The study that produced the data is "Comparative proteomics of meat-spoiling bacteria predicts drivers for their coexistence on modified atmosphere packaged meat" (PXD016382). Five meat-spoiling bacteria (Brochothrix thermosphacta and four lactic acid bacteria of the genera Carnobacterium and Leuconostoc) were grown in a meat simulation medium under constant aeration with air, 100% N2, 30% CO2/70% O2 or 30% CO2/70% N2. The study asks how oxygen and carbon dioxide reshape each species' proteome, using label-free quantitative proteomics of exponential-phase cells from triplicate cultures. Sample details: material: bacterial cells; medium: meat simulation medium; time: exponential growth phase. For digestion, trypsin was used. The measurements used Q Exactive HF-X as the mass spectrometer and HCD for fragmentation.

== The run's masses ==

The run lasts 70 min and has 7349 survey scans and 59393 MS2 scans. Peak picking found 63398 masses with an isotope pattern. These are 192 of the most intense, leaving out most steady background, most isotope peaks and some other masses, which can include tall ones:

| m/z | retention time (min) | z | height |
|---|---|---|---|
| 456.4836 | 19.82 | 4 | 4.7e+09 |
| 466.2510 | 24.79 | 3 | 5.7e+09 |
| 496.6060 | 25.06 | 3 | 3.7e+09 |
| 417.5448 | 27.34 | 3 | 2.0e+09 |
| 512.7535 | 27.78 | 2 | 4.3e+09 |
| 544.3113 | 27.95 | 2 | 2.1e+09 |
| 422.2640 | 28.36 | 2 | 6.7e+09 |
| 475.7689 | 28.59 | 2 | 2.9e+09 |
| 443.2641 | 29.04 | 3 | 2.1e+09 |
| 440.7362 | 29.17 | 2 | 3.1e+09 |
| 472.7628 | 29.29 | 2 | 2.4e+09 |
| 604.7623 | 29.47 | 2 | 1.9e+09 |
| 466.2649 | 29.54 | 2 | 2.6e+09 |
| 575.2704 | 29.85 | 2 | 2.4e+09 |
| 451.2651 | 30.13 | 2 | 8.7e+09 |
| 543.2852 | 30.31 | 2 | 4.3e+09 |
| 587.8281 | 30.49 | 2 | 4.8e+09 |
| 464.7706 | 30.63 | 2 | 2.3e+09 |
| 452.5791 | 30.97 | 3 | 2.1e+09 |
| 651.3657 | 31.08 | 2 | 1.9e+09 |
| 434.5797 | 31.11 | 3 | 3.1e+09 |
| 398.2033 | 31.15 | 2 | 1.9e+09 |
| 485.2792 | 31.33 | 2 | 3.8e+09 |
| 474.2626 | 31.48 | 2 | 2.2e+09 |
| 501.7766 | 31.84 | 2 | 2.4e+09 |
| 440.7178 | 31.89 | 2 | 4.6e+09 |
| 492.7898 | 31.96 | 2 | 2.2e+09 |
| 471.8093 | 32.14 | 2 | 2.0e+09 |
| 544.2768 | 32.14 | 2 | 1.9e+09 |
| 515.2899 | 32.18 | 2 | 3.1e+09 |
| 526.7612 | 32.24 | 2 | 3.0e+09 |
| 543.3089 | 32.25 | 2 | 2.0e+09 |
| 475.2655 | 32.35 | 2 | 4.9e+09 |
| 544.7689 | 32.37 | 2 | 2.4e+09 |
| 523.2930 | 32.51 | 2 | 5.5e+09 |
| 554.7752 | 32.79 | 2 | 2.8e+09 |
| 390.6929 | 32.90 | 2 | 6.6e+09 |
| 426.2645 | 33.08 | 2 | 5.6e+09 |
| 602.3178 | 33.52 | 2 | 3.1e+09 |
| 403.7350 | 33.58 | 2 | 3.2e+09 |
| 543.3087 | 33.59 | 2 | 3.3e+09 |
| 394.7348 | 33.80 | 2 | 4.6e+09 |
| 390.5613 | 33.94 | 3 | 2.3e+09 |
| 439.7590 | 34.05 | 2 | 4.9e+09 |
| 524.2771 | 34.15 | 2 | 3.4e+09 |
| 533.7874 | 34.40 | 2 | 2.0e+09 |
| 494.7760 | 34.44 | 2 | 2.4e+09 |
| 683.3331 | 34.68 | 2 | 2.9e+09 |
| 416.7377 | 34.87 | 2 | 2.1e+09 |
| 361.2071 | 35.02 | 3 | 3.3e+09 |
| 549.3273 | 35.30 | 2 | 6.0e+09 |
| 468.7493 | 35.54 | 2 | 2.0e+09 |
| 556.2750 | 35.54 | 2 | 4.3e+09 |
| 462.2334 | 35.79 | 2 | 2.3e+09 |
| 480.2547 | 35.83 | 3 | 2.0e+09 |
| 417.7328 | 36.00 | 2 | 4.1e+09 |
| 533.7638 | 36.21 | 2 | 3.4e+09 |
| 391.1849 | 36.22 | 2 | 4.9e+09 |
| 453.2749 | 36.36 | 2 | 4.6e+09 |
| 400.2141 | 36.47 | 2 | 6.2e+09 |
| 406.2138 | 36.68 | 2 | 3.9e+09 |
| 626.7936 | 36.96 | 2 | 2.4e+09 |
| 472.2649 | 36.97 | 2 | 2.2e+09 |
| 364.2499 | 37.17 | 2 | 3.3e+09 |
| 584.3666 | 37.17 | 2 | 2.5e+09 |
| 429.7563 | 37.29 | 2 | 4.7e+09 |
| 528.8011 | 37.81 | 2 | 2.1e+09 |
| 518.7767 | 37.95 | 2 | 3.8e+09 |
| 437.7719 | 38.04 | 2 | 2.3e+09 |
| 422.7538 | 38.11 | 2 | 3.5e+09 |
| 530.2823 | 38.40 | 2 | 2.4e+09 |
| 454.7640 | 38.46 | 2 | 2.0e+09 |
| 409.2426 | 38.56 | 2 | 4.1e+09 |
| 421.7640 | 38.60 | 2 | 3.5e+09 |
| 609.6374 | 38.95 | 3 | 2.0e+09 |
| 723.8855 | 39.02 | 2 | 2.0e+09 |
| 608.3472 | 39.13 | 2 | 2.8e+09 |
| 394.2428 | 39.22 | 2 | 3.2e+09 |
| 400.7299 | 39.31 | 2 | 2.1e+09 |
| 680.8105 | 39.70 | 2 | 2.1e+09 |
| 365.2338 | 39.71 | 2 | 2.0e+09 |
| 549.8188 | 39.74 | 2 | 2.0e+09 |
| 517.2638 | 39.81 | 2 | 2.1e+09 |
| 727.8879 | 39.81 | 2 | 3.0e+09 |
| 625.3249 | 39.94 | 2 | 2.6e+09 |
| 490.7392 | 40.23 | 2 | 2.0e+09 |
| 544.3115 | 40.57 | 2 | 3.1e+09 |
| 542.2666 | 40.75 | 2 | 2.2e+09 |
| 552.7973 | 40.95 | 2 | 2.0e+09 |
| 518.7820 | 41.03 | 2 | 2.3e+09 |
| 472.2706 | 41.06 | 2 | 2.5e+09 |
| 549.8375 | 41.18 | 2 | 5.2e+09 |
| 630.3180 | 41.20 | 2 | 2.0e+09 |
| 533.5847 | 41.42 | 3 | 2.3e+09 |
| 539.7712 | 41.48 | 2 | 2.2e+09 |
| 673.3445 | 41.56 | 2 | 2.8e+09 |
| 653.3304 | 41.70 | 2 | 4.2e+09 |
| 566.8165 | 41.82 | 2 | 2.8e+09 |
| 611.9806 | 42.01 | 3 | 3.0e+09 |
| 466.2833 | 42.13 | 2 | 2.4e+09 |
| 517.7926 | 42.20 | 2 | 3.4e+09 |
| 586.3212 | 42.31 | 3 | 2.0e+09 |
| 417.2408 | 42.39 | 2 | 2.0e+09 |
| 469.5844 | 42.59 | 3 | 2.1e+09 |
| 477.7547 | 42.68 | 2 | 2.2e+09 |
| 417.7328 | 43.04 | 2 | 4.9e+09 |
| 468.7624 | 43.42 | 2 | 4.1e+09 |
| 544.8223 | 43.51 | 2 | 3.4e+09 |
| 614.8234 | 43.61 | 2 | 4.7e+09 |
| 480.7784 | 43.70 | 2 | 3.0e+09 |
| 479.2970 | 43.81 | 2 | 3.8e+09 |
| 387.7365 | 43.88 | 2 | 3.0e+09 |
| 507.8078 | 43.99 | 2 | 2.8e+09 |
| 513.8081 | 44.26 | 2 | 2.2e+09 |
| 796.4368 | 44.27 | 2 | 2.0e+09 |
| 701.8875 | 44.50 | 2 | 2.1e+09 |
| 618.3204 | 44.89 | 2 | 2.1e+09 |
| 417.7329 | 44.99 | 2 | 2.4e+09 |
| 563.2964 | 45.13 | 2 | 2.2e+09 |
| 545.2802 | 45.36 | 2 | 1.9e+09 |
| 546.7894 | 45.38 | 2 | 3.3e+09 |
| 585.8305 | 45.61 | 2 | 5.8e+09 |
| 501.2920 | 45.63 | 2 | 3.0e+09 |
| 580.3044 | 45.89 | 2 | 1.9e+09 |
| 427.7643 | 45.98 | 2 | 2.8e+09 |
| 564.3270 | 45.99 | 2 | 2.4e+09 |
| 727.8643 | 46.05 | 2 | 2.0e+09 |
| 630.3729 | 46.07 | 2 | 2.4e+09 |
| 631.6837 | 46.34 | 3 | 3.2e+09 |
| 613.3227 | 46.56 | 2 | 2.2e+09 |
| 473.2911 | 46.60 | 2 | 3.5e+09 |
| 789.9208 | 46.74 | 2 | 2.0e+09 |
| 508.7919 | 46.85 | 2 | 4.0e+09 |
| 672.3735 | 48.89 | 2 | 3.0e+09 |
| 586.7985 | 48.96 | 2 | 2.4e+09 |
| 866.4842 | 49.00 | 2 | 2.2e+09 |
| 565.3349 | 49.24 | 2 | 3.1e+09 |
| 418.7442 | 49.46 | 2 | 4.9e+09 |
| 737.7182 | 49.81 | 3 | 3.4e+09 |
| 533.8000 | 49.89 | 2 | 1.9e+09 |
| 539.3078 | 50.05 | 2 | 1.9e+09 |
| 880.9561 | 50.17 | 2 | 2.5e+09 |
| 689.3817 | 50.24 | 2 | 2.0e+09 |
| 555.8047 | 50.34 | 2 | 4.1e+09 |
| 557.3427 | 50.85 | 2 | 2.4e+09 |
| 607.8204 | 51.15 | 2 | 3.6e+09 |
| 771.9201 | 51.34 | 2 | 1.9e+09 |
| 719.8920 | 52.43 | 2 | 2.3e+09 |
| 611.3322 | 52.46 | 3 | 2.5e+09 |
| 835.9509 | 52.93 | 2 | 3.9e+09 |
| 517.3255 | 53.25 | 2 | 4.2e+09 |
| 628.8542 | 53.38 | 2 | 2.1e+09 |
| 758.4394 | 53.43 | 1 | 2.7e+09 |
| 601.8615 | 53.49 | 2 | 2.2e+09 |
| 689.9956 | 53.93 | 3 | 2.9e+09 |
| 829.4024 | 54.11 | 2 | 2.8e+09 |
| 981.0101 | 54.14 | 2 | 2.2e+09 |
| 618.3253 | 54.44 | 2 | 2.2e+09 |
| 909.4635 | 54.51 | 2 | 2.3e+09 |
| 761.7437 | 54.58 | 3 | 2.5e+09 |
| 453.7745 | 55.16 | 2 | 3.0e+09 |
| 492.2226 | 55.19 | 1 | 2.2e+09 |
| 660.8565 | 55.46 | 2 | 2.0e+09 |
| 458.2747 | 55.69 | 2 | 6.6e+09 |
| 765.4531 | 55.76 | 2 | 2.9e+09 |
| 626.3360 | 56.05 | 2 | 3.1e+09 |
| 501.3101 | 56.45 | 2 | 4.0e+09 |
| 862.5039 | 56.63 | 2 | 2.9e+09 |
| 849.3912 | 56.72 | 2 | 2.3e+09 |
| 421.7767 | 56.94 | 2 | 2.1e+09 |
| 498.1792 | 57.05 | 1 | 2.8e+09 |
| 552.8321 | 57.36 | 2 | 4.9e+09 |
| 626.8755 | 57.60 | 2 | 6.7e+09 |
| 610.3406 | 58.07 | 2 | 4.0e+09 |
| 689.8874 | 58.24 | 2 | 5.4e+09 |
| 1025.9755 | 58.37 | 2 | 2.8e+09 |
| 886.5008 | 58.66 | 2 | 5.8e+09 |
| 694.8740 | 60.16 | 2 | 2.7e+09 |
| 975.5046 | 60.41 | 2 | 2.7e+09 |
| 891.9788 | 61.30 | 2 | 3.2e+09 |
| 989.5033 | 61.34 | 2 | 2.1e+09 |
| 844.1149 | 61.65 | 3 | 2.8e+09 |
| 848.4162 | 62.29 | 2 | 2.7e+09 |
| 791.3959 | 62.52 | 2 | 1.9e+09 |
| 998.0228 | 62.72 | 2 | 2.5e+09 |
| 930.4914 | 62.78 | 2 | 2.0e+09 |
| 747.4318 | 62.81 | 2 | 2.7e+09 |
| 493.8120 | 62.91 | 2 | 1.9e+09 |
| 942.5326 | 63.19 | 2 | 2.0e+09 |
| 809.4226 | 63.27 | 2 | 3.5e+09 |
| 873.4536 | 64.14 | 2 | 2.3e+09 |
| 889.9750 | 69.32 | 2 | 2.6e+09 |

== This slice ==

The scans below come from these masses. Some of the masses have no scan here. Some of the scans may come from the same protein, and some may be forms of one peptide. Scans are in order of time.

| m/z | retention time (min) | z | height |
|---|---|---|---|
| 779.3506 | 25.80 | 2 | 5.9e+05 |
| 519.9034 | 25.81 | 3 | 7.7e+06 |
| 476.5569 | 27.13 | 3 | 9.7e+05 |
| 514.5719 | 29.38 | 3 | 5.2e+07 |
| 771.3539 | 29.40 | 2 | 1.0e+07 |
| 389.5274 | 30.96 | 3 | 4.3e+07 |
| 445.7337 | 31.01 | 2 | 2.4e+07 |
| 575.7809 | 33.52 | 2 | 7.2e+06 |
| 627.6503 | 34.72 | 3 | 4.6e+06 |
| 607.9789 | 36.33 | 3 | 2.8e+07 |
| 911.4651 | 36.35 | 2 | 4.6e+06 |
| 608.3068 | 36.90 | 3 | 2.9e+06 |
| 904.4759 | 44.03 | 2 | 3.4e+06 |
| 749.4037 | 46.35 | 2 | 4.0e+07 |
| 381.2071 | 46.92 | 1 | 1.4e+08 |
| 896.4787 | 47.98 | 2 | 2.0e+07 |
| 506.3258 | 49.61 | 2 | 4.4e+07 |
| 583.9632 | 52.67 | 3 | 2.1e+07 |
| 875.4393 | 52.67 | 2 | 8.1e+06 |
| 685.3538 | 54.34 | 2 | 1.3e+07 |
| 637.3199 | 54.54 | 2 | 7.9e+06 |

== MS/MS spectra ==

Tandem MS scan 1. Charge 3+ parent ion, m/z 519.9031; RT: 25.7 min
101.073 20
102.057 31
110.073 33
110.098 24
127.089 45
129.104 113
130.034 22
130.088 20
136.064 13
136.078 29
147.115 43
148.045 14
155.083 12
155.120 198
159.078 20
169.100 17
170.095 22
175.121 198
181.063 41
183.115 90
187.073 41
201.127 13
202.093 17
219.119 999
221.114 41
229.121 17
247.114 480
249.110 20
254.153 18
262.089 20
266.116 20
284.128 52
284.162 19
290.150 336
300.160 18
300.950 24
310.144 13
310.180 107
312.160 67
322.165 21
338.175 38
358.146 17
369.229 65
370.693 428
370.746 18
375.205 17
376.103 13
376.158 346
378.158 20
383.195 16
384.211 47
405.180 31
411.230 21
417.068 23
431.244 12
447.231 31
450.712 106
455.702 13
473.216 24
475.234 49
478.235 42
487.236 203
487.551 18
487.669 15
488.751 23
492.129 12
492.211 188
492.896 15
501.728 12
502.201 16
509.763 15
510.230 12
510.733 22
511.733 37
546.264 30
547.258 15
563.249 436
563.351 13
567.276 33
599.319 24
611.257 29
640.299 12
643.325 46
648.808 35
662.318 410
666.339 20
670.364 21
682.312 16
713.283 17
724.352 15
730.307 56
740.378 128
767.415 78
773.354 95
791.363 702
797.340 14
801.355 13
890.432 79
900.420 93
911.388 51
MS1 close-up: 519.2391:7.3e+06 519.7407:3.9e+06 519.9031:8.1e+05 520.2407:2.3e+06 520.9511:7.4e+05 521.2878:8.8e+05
Interpretation: NM[+15.9949]YDNHPATEPPR (0.90)
Source protein: Multimodular transpeptidase-transglycosylase / Penicillin-binding protein 1A/1B (PBP1) (C122C_1838, A0ABP2B1I1)
Ions assigned: y1 at 175.121, y3 at 369.229, y5 at 599.319, y5++ at 300.160, y6 at 670.364, y7 at 767.415, y7++ at 384.211, y9++ at 509.763, y10++ at 567.276, y11++ at 648.808, b2 at 262.089, y7-H2O++ at 375.205, y11-NH3++ at 640.299, imm. E at 102.057, imm. H at 110.073, imm. Y at 136.078
Probably mixed in: M[+15.9949]VEVASDDR (2+), giving b2 at 247.114, y2 at 290.150, b3 at 376.158, y3 at 405.180, y4 at 492.211, b5 at 546.264, y5 at 563.249, y6 at 662.318, y7 at 791.363, y8 at 890.432

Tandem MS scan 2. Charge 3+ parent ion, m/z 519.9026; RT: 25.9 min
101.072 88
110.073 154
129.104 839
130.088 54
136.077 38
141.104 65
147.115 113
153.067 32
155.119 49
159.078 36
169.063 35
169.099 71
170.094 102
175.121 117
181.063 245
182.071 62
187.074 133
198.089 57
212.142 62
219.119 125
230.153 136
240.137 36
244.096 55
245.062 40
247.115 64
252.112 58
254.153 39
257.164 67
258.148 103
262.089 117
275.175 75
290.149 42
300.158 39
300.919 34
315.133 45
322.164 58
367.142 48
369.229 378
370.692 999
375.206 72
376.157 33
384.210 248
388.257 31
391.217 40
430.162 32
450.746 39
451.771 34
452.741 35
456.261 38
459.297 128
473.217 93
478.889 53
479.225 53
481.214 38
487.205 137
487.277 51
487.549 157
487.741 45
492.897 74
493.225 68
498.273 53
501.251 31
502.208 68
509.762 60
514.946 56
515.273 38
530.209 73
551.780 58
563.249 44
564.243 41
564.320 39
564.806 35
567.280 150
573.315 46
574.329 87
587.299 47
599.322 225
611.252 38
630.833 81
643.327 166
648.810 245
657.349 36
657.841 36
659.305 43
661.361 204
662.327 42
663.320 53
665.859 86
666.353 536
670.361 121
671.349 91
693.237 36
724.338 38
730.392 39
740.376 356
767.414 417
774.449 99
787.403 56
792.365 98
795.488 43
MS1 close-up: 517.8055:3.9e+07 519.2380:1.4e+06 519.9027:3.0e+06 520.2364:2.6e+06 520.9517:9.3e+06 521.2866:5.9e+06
Same precursor as scan 1 and at about the same time. Recurring here: that scan's y3, y5, y6, y7, y7++, y9++, y10++ and y11++.
Interpretation: NM[+15.9949]YDNHPATEPPR (0.99)
Source protein: Multimodular transpeptidase-transglycosylase / Penicillin-binding protein 1A/1B (PBP1) (C122C_1838, A0ABP2B1I1)
Ions assigned: y1 at 175.121, y3 at 369.229, y4 at 498.273, y5 at 599.322, y6 at 670.361, y7 at 767.414, y7++ at 384.210, y8++ at 452.741, y9++ at 509.762, y10++ at 567.280, y11++ at 648.810, b2 at 262.089, y7-H2O++ at 375.206, y9-NH3++ at 501.251, b2-CH4SO at 198.089, b2-NH3 at 245.062, int(DNH) at 367.142, int(YDNH) at 530.209, imm. H at 110.073, imm. Y at 136.077

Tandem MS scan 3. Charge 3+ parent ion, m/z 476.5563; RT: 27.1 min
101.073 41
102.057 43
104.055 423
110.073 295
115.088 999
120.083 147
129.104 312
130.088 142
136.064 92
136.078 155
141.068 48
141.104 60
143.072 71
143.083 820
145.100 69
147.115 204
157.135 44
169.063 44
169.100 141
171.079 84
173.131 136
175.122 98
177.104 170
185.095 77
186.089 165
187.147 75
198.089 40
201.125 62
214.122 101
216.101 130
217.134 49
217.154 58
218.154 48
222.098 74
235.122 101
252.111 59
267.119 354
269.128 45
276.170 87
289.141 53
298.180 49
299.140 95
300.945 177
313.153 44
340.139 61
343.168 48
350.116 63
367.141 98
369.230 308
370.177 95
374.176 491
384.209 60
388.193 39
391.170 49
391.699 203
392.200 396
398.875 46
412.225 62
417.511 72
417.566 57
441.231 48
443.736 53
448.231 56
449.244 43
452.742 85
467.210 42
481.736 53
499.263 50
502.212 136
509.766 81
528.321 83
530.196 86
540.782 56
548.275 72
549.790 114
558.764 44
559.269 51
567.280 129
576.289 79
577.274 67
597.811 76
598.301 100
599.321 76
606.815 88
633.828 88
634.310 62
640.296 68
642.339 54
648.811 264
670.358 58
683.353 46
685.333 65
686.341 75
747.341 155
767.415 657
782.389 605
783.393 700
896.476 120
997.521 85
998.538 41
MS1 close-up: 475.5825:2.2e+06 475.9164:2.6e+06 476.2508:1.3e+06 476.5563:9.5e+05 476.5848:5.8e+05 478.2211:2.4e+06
Relative to scan 2, this peptide measures about 130.04 Da lighter. Shared peaks include that scan's y5, y6, y7, y7++, y8++, y9++, y10++ and y11++.
Interpretation: MYDNHPATEPPR (0.99)
Source protein: Multimodular transpeptidase-transglycosylase / Penicillin-binding protein 1A/1B (PBP1) (C122C_1838, A0ABP2B1I1)
Ions assigned: y1 at 175.122, y3 at 369.230, y5 at 599.321, y6 at 670.358, y7 at 767.415, y7++ at 384.209, y8++ at 452.742, y9++ at 509.766, y10++ at 567.280, y11++ at 648.811, y8-H2O++ at 443.736, y10-NH3++ at 558.764, y11-NH3++ at 640.296, a2 at 267.119, int(DNH) at 367.141, imm. E at 102.057, imm. M at 104.055, imm. H at 110.073, imm. Y at 136.078, y10-NH3++ isotope at 559.269

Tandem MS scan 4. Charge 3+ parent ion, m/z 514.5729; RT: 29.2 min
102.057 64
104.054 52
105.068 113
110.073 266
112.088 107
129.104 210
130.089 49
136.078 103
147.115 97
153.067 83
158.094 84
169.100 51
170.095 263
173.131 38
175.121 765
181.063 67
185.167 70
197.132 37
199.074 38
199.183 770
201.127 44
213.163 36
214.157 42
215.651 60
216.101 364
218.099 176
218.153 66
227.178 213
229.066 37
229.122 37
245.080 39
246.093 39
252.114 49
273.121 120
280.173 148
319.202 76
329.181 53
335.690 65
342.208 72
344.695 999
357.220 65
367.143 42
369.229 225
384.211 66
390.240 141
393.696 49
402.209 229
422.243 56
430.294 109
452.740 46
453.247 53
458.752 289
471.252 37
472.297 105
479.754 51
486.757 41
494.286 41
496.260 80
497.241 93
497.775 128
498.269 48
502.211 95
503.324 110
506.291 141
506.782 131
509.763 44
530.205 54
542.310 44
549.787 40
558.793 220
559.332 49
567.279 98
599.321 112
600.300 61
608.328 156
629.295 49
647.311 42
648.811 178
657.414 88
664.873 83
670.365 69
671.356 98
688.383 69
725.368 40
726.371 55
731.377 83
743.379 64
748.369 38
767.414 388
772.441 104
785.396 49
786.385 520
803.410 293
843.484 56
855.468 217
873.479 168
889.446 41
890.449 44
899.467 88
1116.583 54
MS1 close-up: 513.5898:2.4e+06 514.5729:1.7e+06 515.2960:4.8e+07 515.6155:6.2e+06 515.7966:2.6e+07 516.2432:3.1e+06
Against scan 2, the neutral mass is about 15.99 Da lighter. Shared peaks include that scan's y5, y6, y7, y7++, y8++, y9++, y10++ and y11++. Shifted by that mass: scan 2's b2 to 246.093.
Interpretation: NMYDNHPATEPPR (0.99)
Source protein: Multimodular transpeptidase-transglycosylase / Penicillin-binding protein 1A/1B (PBP1) (C122C_1838, A0ABP2B1I1)
Ions assigned: y1 at 175.121, y3 at 369.229, y4 at 498.269, y5 at 599.321, y6 at 670.365, y7 at 767.414, y7++ at 384.211, y8++ at 452.740, y9++ at 509.763, y10++ at 567.279, y11++ at 648.811, b2 at 246.093, y1-NH3 at 158.094, b2-NH3 at 229.066, a2 at 218.099, int(DNH) at 367.143, int(YDNH) at 530.205, imm. E at 102.057, imm. M at 104.054, imm. H at 110.073, imm. R-NH3 at 112.088, imm. Y at 136.078
Probably mixed in: LIDEEVRR (2+), giving b2 at 227.178, b3 at 342.208, y3 at 430.294, b4 at 471.252, b5 at 600.300, y5 at 688.383, y6 at 803.410, b7 at 855.468

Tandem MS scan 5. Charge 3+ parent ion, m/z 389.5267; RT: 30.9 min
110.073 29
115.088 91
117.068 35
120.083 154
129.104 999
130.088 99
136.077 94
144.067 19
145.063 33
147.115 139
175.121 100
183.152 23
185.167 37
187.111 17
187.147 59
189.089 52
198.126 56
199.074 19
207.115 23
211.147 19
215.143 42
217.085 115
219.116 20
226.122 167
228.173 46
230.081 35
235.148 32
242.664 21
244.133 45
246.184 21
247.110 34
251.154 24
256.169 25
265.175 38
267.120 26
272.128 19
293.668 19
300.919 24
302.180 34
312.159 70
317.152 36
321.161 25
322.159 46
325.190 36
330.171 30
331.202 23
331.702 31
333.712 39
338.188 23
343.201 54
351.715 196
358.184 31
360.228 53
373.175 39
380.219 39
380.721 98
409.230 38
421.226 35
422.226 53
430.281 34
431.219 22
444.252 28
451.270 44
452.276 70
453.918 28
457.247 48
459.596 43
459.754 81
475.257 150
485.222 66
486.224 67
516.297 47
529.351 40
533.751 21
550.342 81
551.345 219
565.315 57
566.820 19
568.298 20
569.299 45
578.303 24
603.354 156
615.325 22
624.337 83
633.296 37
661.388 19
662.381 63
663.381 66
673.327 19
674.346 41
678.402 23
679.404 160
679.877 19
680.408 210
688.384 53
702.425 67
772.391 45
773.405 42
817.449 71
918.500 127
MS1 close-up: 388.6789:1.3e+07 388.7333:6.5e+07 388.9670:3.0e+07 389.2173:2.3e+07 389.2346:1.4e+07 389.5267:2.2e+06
Interpretation: VYMGHGVSGMK isolated at M+1 (0.70)
Source protein: Multimodular transpeptidase-transglycosylase / Penicillin-binding protein 1A/1B (PBP1) (C122C_1838, A0ABP2B1I1), if the peptide is right
Ions assigned: y1 at 147.115, y6 at 578.303, y7++ at 358.184, y8 at 772.391, y10++ at 533.751, y1-H2O at 129.104, y1-NH3 at 130.088, a2 at 235.148, imm. H at 110.073, imm. Y at 136.077

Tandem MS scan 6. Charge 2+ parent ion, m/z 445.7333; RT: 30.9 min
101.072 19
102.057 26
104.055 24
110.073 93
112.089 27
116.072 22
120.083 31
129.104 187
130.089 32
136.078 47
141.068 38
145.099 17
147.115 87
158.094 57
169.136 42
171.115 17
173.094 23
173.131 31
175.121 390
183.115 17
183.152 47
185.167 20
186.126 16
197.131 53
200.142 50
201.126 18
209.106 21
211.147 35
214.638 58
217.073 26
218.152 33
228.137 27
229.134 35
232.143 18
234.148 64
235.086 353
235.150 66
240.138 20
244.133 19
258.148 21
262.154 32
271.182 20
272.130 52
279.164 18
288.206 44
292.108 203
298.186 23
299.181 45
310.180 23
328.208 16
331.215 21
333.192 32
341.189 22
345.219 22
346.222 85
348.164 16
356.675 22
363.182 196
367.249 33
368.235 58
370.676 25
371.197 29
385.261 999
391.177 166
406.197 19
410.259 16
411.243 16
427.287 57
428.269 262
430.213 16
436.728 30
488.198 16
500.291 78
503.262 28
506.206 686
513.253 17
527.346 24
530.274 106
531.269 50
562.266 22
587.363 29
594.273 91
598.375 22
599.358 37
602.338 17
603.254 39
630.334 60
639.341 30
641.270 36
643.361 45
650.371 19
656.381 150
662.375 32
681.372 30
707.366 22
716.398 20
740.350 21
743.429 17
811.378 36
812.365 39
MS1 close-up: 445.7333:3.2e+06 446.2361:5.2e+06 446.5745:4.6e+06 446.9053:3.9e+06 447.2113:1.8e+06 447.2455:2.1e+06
Interpretation: HN[-17.0265]GVDPIR (0.75)
Source protein: Multimodular transpeptidase-transglycosylase / Penicillin-binding protein 1A/1B (PBP1) (C122C_1838, A0ABP2B1I1), if the peptide is right
Ions assigned: y1 at 175.121, y2 at 288.206, y3 at 385.261, y4 at 500.291, y5 at 599.358, y6 at 656.381, b2 at 235.086, b3 at 292.108, b4 at 391.177, b5 at 506.206, y1-NH3 at 158.094, y2-NH3 at 271.182, y3-H2O at 367.249, y3-NH3 at 368.235, b2-H2O at 217.073, b5-H2O at 488.198, a4 at 363.182, p-H2O++ at 436.728, int(PI-CO) at 183.152, int(PI) at 211.147, int(GVD) at 272.130, imm. H at 110.073, imm. R-NH3 at 112.089

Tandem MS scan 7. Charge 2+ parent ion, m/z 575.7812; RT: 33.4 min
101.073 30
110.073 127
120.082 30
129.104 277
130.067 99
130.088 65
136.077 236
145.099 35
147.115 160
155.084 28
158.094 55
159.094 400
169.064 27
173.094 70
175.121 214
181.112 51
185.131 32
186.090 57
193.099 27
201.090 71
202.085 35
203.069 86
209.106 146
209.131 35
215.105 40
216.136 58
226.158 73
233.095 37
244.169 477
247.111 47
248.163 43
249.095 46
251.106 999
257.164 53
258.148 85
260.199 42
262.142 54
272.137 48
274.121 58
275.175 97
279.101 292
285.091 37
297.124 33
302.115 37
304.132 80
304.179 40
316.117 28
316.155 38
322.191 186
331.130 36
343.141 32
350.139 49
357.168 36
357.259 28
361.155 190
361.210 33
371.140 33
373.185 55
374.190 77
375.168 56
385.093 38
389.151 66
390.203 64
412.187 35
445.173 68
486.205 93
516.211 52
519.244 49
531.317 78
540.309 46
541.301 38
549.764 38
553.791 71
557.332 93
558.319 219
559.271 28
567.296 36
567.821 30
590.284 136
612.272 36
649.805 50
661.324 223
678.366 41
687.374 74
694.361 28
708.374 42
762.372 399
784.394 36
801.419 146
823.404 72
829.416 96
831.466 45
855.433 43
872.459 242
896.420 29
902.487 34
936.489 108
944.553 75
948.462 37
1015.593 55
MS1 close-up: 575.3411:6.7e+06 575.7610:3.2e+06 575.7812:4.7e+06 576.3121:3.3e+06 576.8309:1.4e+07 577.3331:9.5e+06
Interpretation: DYANSNEIPK (0.85)
Source protein: Multimodular transpeptidase-transglycosylase / Penicillin-binding protein 1A/1B (PBP1) (C122C_1838, A0ABP2B1I1)
Ions assigned: y1 at 147.115, y2 at 244.169, y6 at 687.374, y7 at 801.419, y8 at 872.459, b2 at 279.101, b3 at 350.139, y1-H2O at 129.104, y1-NH3 at 130.088, y2-H2O at 226.158, y7-NH3 at 784.394, y8-NH3 at 855.433, a2 at 251.106, int(SNE) at 331.130, int(NSNE) at 445.173, imm. Y at 136.077

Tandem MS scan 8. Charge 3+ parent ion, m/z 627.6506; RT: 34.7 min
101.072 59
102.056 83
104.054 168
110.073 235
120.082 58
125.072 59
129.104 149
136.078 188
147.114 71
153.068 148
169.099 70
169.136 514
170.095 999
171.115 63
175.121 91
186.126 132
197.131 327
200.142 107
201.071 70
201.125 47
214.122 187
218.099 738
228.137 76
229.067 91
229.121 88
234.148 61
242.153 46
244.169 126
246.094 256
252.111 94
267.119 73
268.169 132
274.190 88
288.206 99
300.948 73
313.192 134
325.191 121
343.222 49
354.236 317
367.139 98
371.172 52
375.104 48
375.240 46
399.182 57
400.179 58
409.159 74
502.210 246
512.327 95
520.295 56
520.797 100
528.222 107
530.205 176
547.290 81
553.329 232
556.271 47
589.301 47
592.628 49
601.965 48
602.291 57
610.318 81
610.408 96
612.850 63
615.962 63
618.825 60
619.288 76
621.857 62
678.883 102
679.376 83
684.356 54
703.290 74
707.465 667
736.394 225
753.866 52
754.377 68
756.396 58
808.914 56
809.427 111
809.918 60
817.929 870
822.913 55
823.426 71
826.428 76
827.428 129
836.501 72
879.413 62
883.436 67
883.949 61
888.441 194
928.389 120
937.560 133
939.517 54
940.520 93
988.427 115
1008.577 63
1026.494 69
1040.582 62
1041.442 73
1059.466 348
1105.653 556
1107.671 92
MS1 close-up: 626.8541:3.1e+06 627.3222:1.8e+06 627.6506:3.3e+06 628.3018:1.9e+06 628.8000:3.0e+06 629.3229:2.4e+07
Interpretation: NMYDNHPATEPPRIPK isolated at M+1 (0.99)
Source protein: Multimodular transpeptidase-transglycosylase / Penicillin-binding protein 1A/1B (PBP1) (C122C_1838, A0ABP2B1I1)
Ions assigned: y1 at 147.114, y2 at 244.169, y5 at 610.408, y6 at 707.465, y6++ at 354.236, y7 at 836.501, y8 at 937.560, y10 at 1105.653, y10++ at 553.329, y11++ at 621.857, y12++ at 678.883, y13++ at 736.394, y14++ at 817.929, y15++ at 883.436, y15+++ at 589.301, b2 at 246.094, b3 at 409.159, y1-H2O at 129.104, y11-H2O++ at 612.850, y14-H2O++ at 808.914, y14-NH3++ at 809.427, b2-NH3 at 229.067, a2 at 218.099, int(PA) at 169.099, int(NH) at 252.111, int(DNH) at 367.139, int(YDNH) at 530.205, imm. E at 102.056, imm. M at 104.054, imm. H at 110.073, imm. Y at 136.078

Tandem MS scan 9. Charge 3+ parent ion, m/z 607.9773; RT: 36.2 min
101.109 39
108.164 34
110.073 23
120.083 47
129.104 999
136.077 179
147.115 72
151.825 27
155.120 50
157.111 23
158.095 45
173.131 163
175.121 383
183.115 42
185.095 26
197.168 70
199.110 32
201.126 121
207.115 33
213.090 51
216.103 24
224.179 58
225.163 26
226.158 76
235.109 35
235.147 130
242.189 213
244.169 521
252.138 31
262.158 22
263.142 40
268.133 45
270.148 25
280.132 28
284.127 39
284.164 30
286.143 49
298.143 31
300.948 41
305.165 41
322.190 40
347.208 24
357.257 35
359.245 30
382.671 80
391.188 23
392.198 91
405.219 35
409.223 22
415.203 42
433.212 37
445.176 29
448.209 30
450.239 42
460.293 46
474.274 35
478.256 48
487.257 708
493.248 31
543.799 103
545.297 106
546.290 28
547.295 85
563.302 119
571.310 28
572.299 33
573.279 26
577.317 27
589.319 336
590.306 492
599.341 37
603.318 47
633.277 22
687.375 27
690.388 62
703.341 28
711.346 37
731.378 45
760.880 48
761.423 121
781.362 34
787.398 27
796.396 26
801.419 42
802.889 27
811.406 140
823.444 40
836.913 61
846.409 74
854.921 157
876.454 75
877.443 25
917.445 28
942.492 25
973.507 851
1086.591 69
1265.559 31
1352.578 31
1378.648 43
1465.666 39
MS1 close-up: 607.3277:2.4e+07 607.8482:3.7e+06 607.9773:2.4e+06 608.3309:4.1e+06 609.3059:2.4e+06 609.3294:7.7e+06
Relative to scan 7, this peptide measures about 671.36 Da heavier. Recurring here: scan 7's y1, y2, y6 and y7.
Interpretation: LSTVDRDYANSNEIPK (0.99)
Source protein: Multimodular transpeptidase-transglycosylase / Penicillin-binding protein 1A/1B (PBP1) (C122C_1838, A0ABP2B1I1)
Ions assigned: y1 at 147.115, y2 at 244.169, y3 at 357.257, y6 at 687.375, y7 at 801.419, y12++ at 711.346, y13++ at 760.880, y14++ at 811.406, y15++ at 854.921, b2 at 201.126, b7 at 787.398, b13 at 1465.666, y1-H2O at 129.104, y2-H2O at 226.158, y14-NH3++ at 802.889, y15-NH3++ at 846.409, b2-H2O at 183.115, b3-H2O at 284.164, b14-NH3++ at 781.362, a2 at 173.131, int(NSNE) at 445.176, imm. K at 101.109, imm. Y at 136.077
Probably mixed in: KLPDATEIATR (2+), giving y1 at 175.121, b2 at 242.189, y3 at 347.208, y4 at 460.293, y6 at 690.388, y7 at 761.423, y8 at 876.454, y9 at 973.507, y10 at 1086.591

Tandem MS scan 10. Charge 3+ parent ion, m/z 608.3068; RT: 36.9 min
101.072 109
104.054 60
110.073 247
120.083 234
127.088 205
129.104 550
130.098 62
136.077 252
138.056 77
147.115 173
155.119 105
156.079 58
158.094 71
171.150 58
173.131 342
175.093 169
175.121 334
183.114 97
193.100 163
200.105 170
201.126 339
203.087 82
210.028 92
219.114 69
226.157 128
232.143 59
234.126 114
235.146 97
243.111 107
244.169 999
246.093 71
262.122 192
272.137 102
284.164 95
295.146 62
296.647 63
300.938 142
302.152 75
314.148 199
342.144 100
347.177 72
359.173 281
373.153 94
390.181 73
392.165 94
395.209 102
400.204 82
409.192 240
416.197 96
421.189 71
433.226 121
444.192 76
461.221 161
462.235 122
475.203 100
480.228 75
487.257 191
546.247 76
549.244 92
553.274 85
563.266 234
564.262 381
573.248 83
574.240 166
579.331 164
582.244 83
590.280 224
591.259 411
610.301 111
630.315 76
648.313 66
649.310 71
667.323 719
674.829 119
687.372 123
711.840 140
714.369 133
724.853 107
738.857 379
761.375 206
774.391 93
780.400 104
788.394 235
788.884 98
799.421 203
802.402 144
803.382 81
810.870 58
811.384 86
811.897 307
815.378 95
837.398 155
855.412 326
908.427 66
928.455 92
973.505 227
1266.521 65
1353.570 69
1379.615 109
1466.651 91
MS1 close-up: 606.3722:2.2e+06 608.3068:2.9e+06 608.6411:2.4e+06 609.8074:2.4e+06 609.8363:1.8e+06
Relative to scan 9, this peptide measures about 0.99 Da heavier. Recurring here: that scan's b2, y1, y2 and y6. Shifted by that mass, divided by the ion's charge: scan 9's b13 to 1466.651, y7 to 802.402, y12++ to 711.840, y13++ to 761.375, y14++ to 811.897.
Interpretation: LSTVDRDYAN[+0.9840]SNEIPK (0.95)
Source protein: Multimodular transpeptidase-transglycosylase / Penicillin-binding protein 1A/1B (PBP1) (C122C_1838, A0ABP2B1I1)
Ions assigned: y1 at 147.115, y2 at 244.169, y6 at 687.372, y7 at 802.402, y12++ at 711.840, y13++ at 761.375, y14++ at 811.897, y15++ at 855.412, b2 at 201.126, b13 at 1466.651, y1-H2O at 129.104, y2-H2O at 226.157, y14-NH3++ at 803.382, b2-H2O at 183.114, b3-H2O at 284.164, a2 at 173.131, imm. Y at 136.077

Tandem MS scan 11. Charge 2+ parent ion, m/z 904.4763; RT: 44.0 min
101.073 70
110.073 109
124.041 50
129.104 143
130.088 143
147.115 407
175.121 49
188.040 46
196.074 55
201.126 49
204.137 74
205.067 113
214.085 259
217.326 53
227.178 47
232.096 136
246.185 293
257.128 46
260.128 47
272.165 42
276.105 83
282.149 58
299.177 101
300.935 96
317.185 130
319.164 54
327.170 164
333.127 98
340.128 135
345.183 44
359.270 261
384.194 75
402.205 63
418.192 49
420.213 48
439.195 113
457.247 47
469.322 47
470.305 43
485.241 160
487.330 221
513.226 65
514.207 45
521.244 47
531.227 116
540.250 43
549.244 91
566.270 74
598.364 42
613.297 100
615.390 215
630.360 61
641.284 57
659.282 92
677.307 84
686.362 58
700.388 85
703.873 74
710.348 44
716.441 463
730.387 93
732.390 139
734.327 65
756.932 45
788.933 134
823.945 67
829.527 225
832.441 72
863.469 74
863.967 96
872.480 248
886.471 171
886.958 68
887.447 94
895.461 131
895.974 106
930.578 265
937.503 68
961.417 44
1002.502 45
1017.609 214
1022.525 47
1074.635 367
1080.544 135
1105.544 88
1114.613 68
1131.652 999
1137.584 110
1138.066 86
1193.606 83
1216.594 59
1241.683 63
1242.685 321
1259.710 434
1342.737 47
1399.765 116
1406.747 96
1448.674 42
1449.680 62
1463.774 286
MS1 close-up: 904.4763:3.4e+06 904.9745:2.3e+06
Interpretation: GSSLGM[+15.9949]QGGSTLTQQLVK (0.99)
Source protein: Multimodular transpeptidase-transglycosylase / Penicillin-binding protein 1A/1B (PBP1) (C122C_1838, A0ABP2B1I1)
Ions assigned: y1 at 147.115, y2 at 246.185, y3 at 359.270, y4 at 487.330, y5 at 615.390, y6 at 716.441, y7 at 829.527, y8 at 930.578, y9 at 1017.609, y10 at 1074.635, y11 at 1131.652, y12 at 1259.710, y12++ at 630.360, y13 at 1406.747, y13++ at 703.873, y14 at 1463.774, y14++ at 732.390, y15++ at 788.933, y16++ at 832.441, b3 at 232.096, b4 at 345.183, b5 at 402.205, b6 at 549.244, b7 at 677.307, b8 at 734.327, b15 at 1449.680, y1-H2O at 129.104, y1-NH3 at 130.088, y4-H2O at 469.322, y4-NH3 at 470.305, y5-NH3 at 598.364, y11-NH3 at 1114.613, y12-NH3 at 1242.685, y14-CH4SO at 1399.765, y14-CH4SO++ at 700.388, y15-CH4SO++ at 756.932, y16-NH3++ at 823.945, b3-H2O at 214.085, b4-H2O at 327.170, b5-H2O at 384.194, b6-CH4SO at 485.241, b6-H2O at 531.227, b11-H2O at 961.417, a4 at 317.185, a6 at 521.244, p-CH4SO++ at 872.480, p-H2O++ at 895.461, p-NH3++ at 895.974, int(SL) at 201.126, int(GM[+15.9949]) at 205.067, int(QQ) at 257.128, int(M[+15.9949]Q) at 276.105, int(GM[+15.9949]Q) at 333.127, imm. Q at 101.073

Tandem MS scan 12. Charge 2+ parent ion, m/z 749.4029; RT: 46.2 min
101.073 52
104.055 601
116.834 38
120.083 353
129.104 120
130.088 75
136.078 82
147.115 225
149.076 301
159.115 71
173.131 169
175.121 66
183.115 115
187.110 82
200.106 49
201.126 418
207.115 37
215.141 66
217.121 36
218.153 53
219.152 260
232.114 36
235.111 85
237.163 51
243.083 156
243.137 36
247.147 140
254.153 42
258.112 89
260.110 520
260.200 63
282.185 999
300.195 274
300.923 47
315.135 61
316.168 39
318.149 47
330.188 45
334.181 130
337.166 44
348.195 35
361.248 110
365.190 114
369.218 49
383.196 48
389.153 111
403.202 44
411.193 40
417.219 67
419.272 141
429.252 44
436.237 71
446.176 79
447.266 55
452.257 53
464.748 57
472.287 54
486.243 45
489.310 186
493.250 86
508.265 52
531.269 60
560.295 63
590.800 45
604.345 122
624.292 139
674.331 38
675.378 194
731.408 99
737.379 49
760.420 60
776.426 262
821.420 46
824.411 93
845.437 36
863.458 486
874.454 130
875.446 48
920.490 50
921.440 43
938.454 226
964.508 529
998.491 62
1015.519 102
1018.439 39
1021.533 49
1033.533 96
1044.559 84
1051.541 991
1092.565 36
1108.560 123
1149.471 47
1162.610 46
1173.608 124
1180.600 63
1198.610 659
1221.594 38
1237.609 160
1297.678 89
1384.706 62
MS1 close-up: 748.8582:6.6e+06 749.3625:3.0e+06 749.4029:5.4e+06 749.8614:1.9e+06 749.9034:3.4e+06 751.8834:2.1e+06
Interpretation: LSVFSTSTADQTIK (0.99)
Source protein: Multimodular transpeptidase-transglycosylase / Penicillin-binding protein 1A/1B (PBP1) (C122C_1838, A0ABP2B1I1)
Ions assigned: y1 at 147.115, y2 at 260.200, y3 at 361.248, y4 at 489.310, y6 at 675.378, y7 at 776.426, y8 at 863.458, y9 at 964.508, y10 at 1051.541, y11 at 1198.610, y12 at 1297.678, y13 at 1384.706, b2 at 201.126, b3 at 300.195, b4 at 447.266, y1-H2O at 129.104, y1-NH3 at 130.088, y4-NH3 at 472.287, y10-H2O at 1033.533, y11-H2O at 1180.600, y11-H2O++ at 590.800, b2-H2O at 183.115, b3-H2O at 282.185, b4-H2O at 429.252, a2 at 173.131, a4 at 419.272, int(SV-CO) at 159.115, int(SV) at 187.110, int(FS-CO) at 207.115, int(TI) at 215.141, int(VF-CO) at 219.152, int(FS) at 235.111, int(VF) at 247.147, int(ADQ) at 315.135, int(SVF-H2O) at 316.168, int(SVF) at 334.181, imm. Q at 101.073, imm. F at 120.083
Probably mixed in: MQEGINSLMQM[+15.9949]AK (2+), giving y2 at 218.153, b2 at 260.110, y3 at 365.190, b3 at 389.153, b4 at 446.176, y4 at 493.250, y5 at 624.292, y6 at 737.379, y7 at 824.411, y8 at 938.454, y10 at 1108.560, y11 at 1237.609

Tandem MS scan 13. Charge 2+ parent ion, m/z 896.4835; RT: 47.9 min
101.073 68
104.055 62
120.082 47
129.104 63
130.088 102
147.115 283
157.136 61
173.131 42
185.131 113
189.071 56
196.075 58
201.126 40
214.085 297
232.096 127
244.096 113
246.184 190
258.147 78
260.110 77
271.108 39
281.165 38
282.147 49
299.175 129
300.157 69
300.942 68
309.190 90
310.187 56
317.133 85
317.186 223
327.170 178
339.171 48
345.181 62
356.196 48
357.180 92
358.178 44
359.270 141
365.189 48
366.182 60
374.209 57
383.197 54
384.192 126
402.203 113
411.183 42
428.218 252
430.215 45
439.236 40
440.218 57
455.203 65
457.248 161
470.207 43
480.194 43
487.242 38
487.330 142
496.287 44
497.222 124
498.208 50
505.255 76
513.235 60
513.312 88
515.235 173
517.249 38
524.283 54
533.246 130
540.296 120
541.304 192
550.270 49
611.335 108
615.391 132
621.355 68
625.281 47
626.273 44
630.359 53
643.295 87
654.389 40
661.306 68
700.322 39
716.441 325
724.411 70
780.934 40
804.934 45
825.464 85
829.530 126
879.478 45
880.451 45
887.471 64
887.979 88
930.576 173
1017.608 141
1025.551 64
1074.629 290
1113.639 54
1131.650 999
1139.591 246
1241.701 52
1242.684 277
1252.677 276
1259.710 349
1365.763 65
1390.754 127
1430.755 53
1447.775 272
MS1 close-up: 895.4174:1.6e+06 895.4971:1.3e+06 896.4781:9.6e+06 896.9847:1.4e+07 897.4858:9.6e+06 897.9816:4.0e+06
Compared with scan 11, the neutral mass is about 15.99 Da lighter. Shared peaks include that scan's y6, y7, y8, y9, y10, y11, y12 and y12++. Shifted by that mass, divided by the ion's charge: that scan's b6 to 533.246, b7 to 661.306, y13 to 1390.754, y14 to 1447.775, y15++ to 780.934.
Interpretation: GSSLGMQGGSTLTQQLVK (0.99)
Source protein: Multimodular transpeptidase-transglycosylase / Penicillin-binding protein 1A/1B (PBP1) (C122C_1838, A0ABP2B1I1)
Ions assigned: y1 at 147.115, y2 at 246.184, y3 at 359.270, y4 at 487.330, y5 at 615.391, y6 at 716.441, y7 at 829.530, y8 at 930.576, y9 at 1017.608, y10 at 1074.629, y11 at 1131.650, y12 at 1259.710, y12++ at 630.359, y13 at 1390.754, y14 at 1447.775, y15++ at 780.934, b3 at 232.096, b4 at 345.181, b5 at 402.203, b6 at 533.246, b7 at 661.306, y1-H2O at 129.104, y1-NH3 at 130.088, y11-H2O at 1113.639, y12-H2O at 1241.701, y12-NH3 at 1242.684, y12-H2O++ at 621.355, y14-NH3 at 1430.755, b3-H2O at 214.085, b4-H2O at 327.170, b5-H2O at 384.192, b6-H2O at 515.235, b7-H2O at 643.295, b8-H2O at 700.322, a4 at 317.186, a5 at 374.209, p-H2O++ at 887.471, int(SL-CO) at 173.131, int(GM) at 189.071, int(SL) at 201.126, int(SLG) at 258.147, int(MQ) at 260.110, int(GMQ) at 317.133, int(TQQ) at 358.178, int(LGMQ) at 430.215, imm. Q at 101.073, imm. M at 104.055, p-H2O++ isotope at 887.979
Probably mixed in: ALDQIINEATLAHQQK (2+), giving b2 at 185.131, b3 at 300.157, b4 at 428.218, y4 at 540.296, b5 at 541.304, y5 at 611.335, b6 at 654.389, y7 at 825.464, y9 at 1025.551, y10 at 1139.591, y11 at 1252.677, y12 at 1365.763

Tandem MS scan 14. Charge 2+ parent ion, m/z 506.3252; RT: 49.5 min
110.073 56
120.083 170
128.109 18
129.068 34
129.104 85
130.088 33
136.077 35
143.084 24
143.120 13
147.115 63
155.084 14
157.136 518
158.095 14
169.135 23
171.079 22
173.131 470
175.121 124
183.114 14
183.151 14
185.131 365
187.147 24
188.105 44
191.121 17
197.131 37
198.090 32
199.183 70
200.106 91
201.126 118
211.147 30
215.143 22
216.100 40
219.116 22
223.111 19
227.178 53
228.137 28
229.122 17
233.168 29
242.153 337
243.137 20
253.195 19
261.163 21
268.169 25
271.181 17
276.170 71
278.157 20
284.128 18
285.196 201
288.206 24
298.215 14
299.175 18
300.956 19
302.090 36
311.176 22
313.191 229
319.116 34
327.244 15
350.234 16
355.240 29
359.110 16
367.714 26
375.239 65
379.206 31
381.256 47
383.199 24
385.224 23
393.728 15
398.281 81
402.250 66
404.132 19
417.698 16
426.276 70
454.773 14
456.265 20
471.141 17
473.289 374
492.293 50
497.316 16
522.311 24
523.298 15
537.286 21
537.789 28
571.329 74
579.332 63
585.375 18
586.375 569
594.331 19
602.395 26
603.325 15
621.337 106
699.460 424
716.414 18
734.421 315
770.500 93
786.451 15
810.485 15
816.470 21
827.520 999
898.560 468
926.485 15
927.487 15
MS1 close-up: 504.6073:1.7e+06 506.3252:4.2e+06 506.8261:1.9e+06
Interpretation: IAGALLANIR (0.99)
Source protein: Multimodular transpeptidase-transglycosylase / Penicillin-binding protein 1A/1B (PBP1) (C122C_1838, A0ABP2B1I1)
Ions assigned: y1 at 175.121, y2 at 288.206, y3 at 402.250, y4 at 473.289, y5 at 586.375, y6 at 699.460, y6++ at 350.234, y7 at 770.500, y8 at 827.520, y9 at 898.560, b2 at 185.131, b3 at 242.153, b4 at 313.191, b5 at 426.276, y1-NH3 at 158.095, y2-NH3 at 271.181, y3-NH3 at 385.224, y4-NH3 at 456.265, a2 at 157.136, a4 at 285.196, a5 at 398.281, p-H2O++ at 497.316, int(AG) at 129.068, int(LL-CO) at 199.183, int(AGA) at 200.106, int(LL) at 227.178, int(NI) at 228.137, int(ALL) at 298.215, int(LAN) at 299.175, int(GALL) at 355.240

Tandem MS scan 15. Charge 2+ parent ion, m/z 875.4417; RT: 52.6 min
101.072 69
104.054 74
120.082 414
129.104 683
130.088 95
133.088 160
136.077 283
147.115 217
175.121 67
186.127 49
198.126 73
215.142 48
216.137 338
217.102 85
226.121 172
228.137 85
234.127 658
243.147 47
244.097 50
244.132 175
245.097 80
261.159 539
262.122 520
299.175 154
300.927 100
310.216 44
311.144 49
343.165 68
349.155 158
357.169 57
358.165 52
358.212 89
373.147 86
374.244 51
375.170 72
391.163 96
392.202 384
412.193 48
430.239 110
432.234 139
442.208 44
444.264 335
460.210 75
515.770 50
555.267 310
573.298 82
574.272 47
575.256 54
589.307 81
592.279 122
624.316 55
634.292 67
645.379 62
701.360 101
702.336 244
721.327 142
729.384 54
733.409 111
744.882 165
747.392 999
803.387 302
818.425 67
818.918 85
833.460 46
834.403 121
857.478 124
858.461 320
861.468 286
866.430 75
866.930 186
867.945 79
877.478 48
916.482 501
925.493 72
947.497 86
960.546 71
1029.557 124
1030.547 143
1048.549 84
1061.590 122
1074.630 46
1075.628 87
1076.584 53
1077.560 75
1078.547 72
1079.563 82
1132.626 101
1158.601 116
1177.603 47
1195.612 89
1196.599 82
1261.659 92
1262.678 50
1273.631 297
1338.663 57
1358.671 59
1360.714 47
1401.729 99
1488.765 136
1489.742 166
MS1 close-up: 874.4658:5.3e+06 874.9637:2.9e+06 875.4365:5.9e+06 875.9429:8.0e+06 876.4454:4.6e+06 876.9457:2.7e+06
Interpretation: NFSKDEILTFYMNK (0.99)
Source protein: Multimodular transpeptidase-transglycosylase / Penicillin-binding protein 1A/1B (PBP1) (C122C_1838, A0ABP2B1I1)
Ions assigned: y1 at 147.115, y2 at 261.159, y3 at 392.202, y4 at 555.267, y5 at 702.336, y6 at 803.387, y8 at 1029.557, y9 at 1158.601, y10 at 1273.631, y11 at 1401.729, y11++ at 701.360, y12 at 1488.765, y12++ at 744.882, y13++ at 818.425, b2 at 262.122, b3 at 349.155, b5 at 592.279, b6 at 721.327, b7 at 834.403, b8 at 947.497, b9 at 1048.549, b10 at 1195.612, b11 at 1358.671, y1-H2O at 129.104, y1-NH3 at 130.088, y2-H2O at 243.147, y2-NH3 at 244.132, y3-NH3 at 375.170, b2-NH3 at 245.097, b5-H2O at 574.272, b5-NH3 at 575.256, b9-H2O++ at 515.770, b10-H2O at 1177.603, b10-H2O++ at 589.307, a2 at 234.127, p-H2O++ at 866.430, p-NH3++ at 866.930, int(SK-H2O) at 198.126, int(LT) at 215.142, int(SK) at 216.137, int(FY) at 311.144, int(DEI) at 358.165, int(TFY) at 412.193, int(SKDE) at 460.210, imm. M at 104.054, imm. F at 120.082, imm. Y at 136.077

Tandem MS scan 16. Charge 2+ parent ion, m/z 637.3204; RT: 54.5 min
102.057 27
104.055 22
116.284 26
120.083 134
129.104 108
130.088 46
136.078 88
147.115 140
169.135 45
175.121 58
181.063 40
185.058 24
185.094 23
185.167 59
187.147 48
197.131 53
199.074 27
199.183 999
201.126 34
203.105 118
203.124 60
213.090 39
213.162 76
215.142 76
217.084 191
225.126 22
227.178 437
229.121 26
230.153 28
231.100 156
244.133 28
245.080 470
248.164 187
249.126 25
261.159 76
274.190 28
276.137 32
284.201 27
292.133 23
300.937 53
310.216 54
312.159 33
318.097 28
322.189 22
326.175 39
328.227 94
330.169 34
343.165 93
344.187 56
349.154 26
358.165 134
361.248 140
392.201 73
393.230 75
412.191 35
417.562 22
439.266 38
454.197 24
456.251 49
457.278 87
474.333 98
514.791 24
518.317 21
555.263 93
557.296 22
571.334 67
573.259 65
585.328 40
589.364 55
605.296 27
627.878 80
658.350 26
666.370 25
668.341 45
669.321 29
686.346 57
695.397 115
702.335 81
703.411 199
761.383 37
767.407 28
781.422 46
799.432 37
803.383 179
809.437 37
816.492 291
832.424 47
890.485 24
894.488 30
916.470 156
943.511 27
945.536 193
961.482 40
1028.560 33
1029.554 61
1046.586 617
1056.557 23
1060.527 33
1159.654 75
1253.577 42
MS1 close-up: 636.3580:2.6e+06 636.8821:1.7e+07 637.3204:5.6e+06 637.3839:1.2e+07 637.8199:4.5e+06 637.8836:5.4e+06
Compared with scan 15, the neutral mass is about 476.24 Da lighter. Shared peaks include scan 15's y1, y2, y3, y4, y5, y6 and y8. Shifted by that mass: scan 15's b6 to 245.080 (b2 here), b7 to 358.165 (b3 here).
Interpretation: DEILTFYMNK (0.99)
Source protein: Multimodular transpeptidase-transglycosylase / Penicillin-binding protein 1A/1B (PBP1) (C122C_1838, A0ABP2B1I1)
Ions assigned: y1 at 147.115, y2 at 261.159, y3 at 392.201, y4 at 555.263, y5 at 702.335, y6 at 803.383, y7 at 916.470, y8 at 1029.554, b2 at 245.080, b3 at 358.165, y1-H2O at 129.104, y1-NH3 at 130.088, y2-NH3 at 244.133, a2 at 217.084, a3 at 330.169, int(ILT-H2O) at 310.216, int(ILT) at 328.227, int(TFY) at 412.191, imm. E at 102.057, imm. M at 104.055, imm. F at 120.083, imm. Y at 136.078

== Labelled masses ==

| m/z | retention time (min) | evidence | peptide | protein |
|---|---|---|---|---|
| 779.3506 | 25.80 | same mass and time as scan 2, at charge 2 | NM[+15.9949]YDNHPATEPPR | Multimodular transpeptidase-transglycosylase / Penicillin-binding protein 1A/1B (PBP1) (A0ABP2B1I1) |
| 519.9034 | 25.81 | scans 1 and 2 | NM[+15.9949]YDNHPATEPPR | Multimodular transpeptidase-transglycosylase / Penicillin-binding protein 1A/1B (PBP1) (A0ABP2B1I1) |
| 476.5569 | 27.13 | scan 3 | MYDNHPATEPPR | Multimodular transpeptidase-transglycosylase / Penicillin-binding protein 1A/1B (PBP1) (A0ABP2B1I1) |
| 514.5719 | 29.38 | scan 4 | NMYDNHPATEPPR | Multimodular transpeptidase-transglycosylase / Penicillin-binding protein 1A/1B (PBP1) (A0ABP2B1I1) |
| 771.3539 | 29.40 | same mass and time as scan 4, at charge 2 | NMYDNHPATEPPR | Multimodular transpeptidase-transglycosylase / Penicillin-binding protein 1A/1B (PBP1) (A0ABP2B1I1) |
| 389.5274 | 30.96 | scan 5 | VYMGHGVSGMK isolated at M+1 (uncertain) | Multimodular transpeptidase-transglycosylase / Penicillin-binding protein 1A/1B (PBP1) (A0ABP2B1I1), if the peptide is right |
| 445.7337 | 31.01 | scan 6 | HN[-17.0265]GVDPIR (uncertain) | Multimodular transpeptidase-transglycosylase / Penicillin-binding protein 1A/1B (PBP1) (A0ABP2B1I1), if the peptide is right |
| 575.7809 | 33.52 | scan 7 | DYANSNEIPK | Multimodular transpeptidase-transglycosylase / Penicillin-binding protein 1A/1B (PBP1) (A0ABP2B1I1) |
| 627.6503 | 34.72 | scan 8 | NMYDNHPATEPPRIPK isolated at M+1 | Multimodular transpeptidase-transglycosylase / Penicillin-binding protein 1A/1B (PBP1) (A0ABP2B1I1) |
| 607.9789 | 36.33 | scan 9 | LSTVDRDYANSNEIPK | Multimodular transpeptidase-transglycosylase / Penicillin-binding protein 1A/1B (PBP1) (A0ABP2B1I1) |
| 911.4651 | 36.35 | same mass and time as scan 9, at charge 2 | LSTVDRDYANSNEIPK | Multimodular transpeptidase-transglycosylase / Penicillin-binding protein 1A/1B (PBP1) (A0ABP2B1I1) |
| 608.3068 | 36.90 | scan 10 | LSTVDRDYAN[+0.9840]SNEIPK | Multimodular transpeptidase-transglycosylase / Penicillin-binding protein 1A/1B (PBP1) (A0ABP2B1I1) |
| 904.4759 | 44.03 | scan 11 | GSSLGM[+15.9949]QGGSTLTQQLVK | Multimodular transpeptidase-transglycosylase / Penicillin-binding protein 1A/1B (PBP1) (A0ABP2B1I1) |
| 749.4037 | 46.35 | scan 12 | LSVFSTSTADQTIK | Multimodular transpeptidase-transglycosylase / Penicillin-binding protein 1A/1B (PBP1) (A0ABP2B1I1) |
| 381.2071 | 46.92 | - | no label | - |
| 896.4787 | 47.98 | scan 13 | GSSLGMQGGSTLTQQLVK | Multimodular transpeptidase-transglycosylase / Penicillin-binding protein 1A/1B (PBP1) (A0ABP2B1I1) |
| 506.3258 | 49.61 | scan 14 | IAGALLANIR | Multimodular transpeptidase-transglycosylase / Penicillin-binding protein 1A/1B (PBP1) (A0ABP2B1I1) |
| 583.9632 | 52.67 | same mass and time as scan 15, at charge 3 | NFSKDEILTFYMNK | Multimodular transpeptidase-transglycosylase / Penicillin-binding protein 1A/1B (PBP1) (A0ABP2B1I1) |
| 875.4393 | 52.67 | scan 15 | NFSKDEILTFYMNK | Multimodular transpeptidase-transglycosylase / Penicillin-binding protein 1A/1B (PBP1) (A0ABP2B1I1) |
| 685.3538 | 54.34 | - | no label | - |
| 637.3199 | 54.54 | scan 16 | DEILTFYMNK | Multimodular transpeptidase-transglycosylase / Penicillin-binding protein 1A/1B (PBP1) (A0ABP2B1I1) |

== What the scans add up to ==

- Scans 1, 2, 3, 4, 7, 8, 9, 10, 11, 12, 13, 14, 15 and 16: 10 peptides of Multimodular transpeptidase-transglycosylase / Penicillin-binding protein 1A/1B (PBP1) (C122C_1838, A0ABP2B1I1). These scans cover residues 15-30, 103-118, 143-184 and 199-212 of its 722 residues. Scans 5 and 6 may belong here too.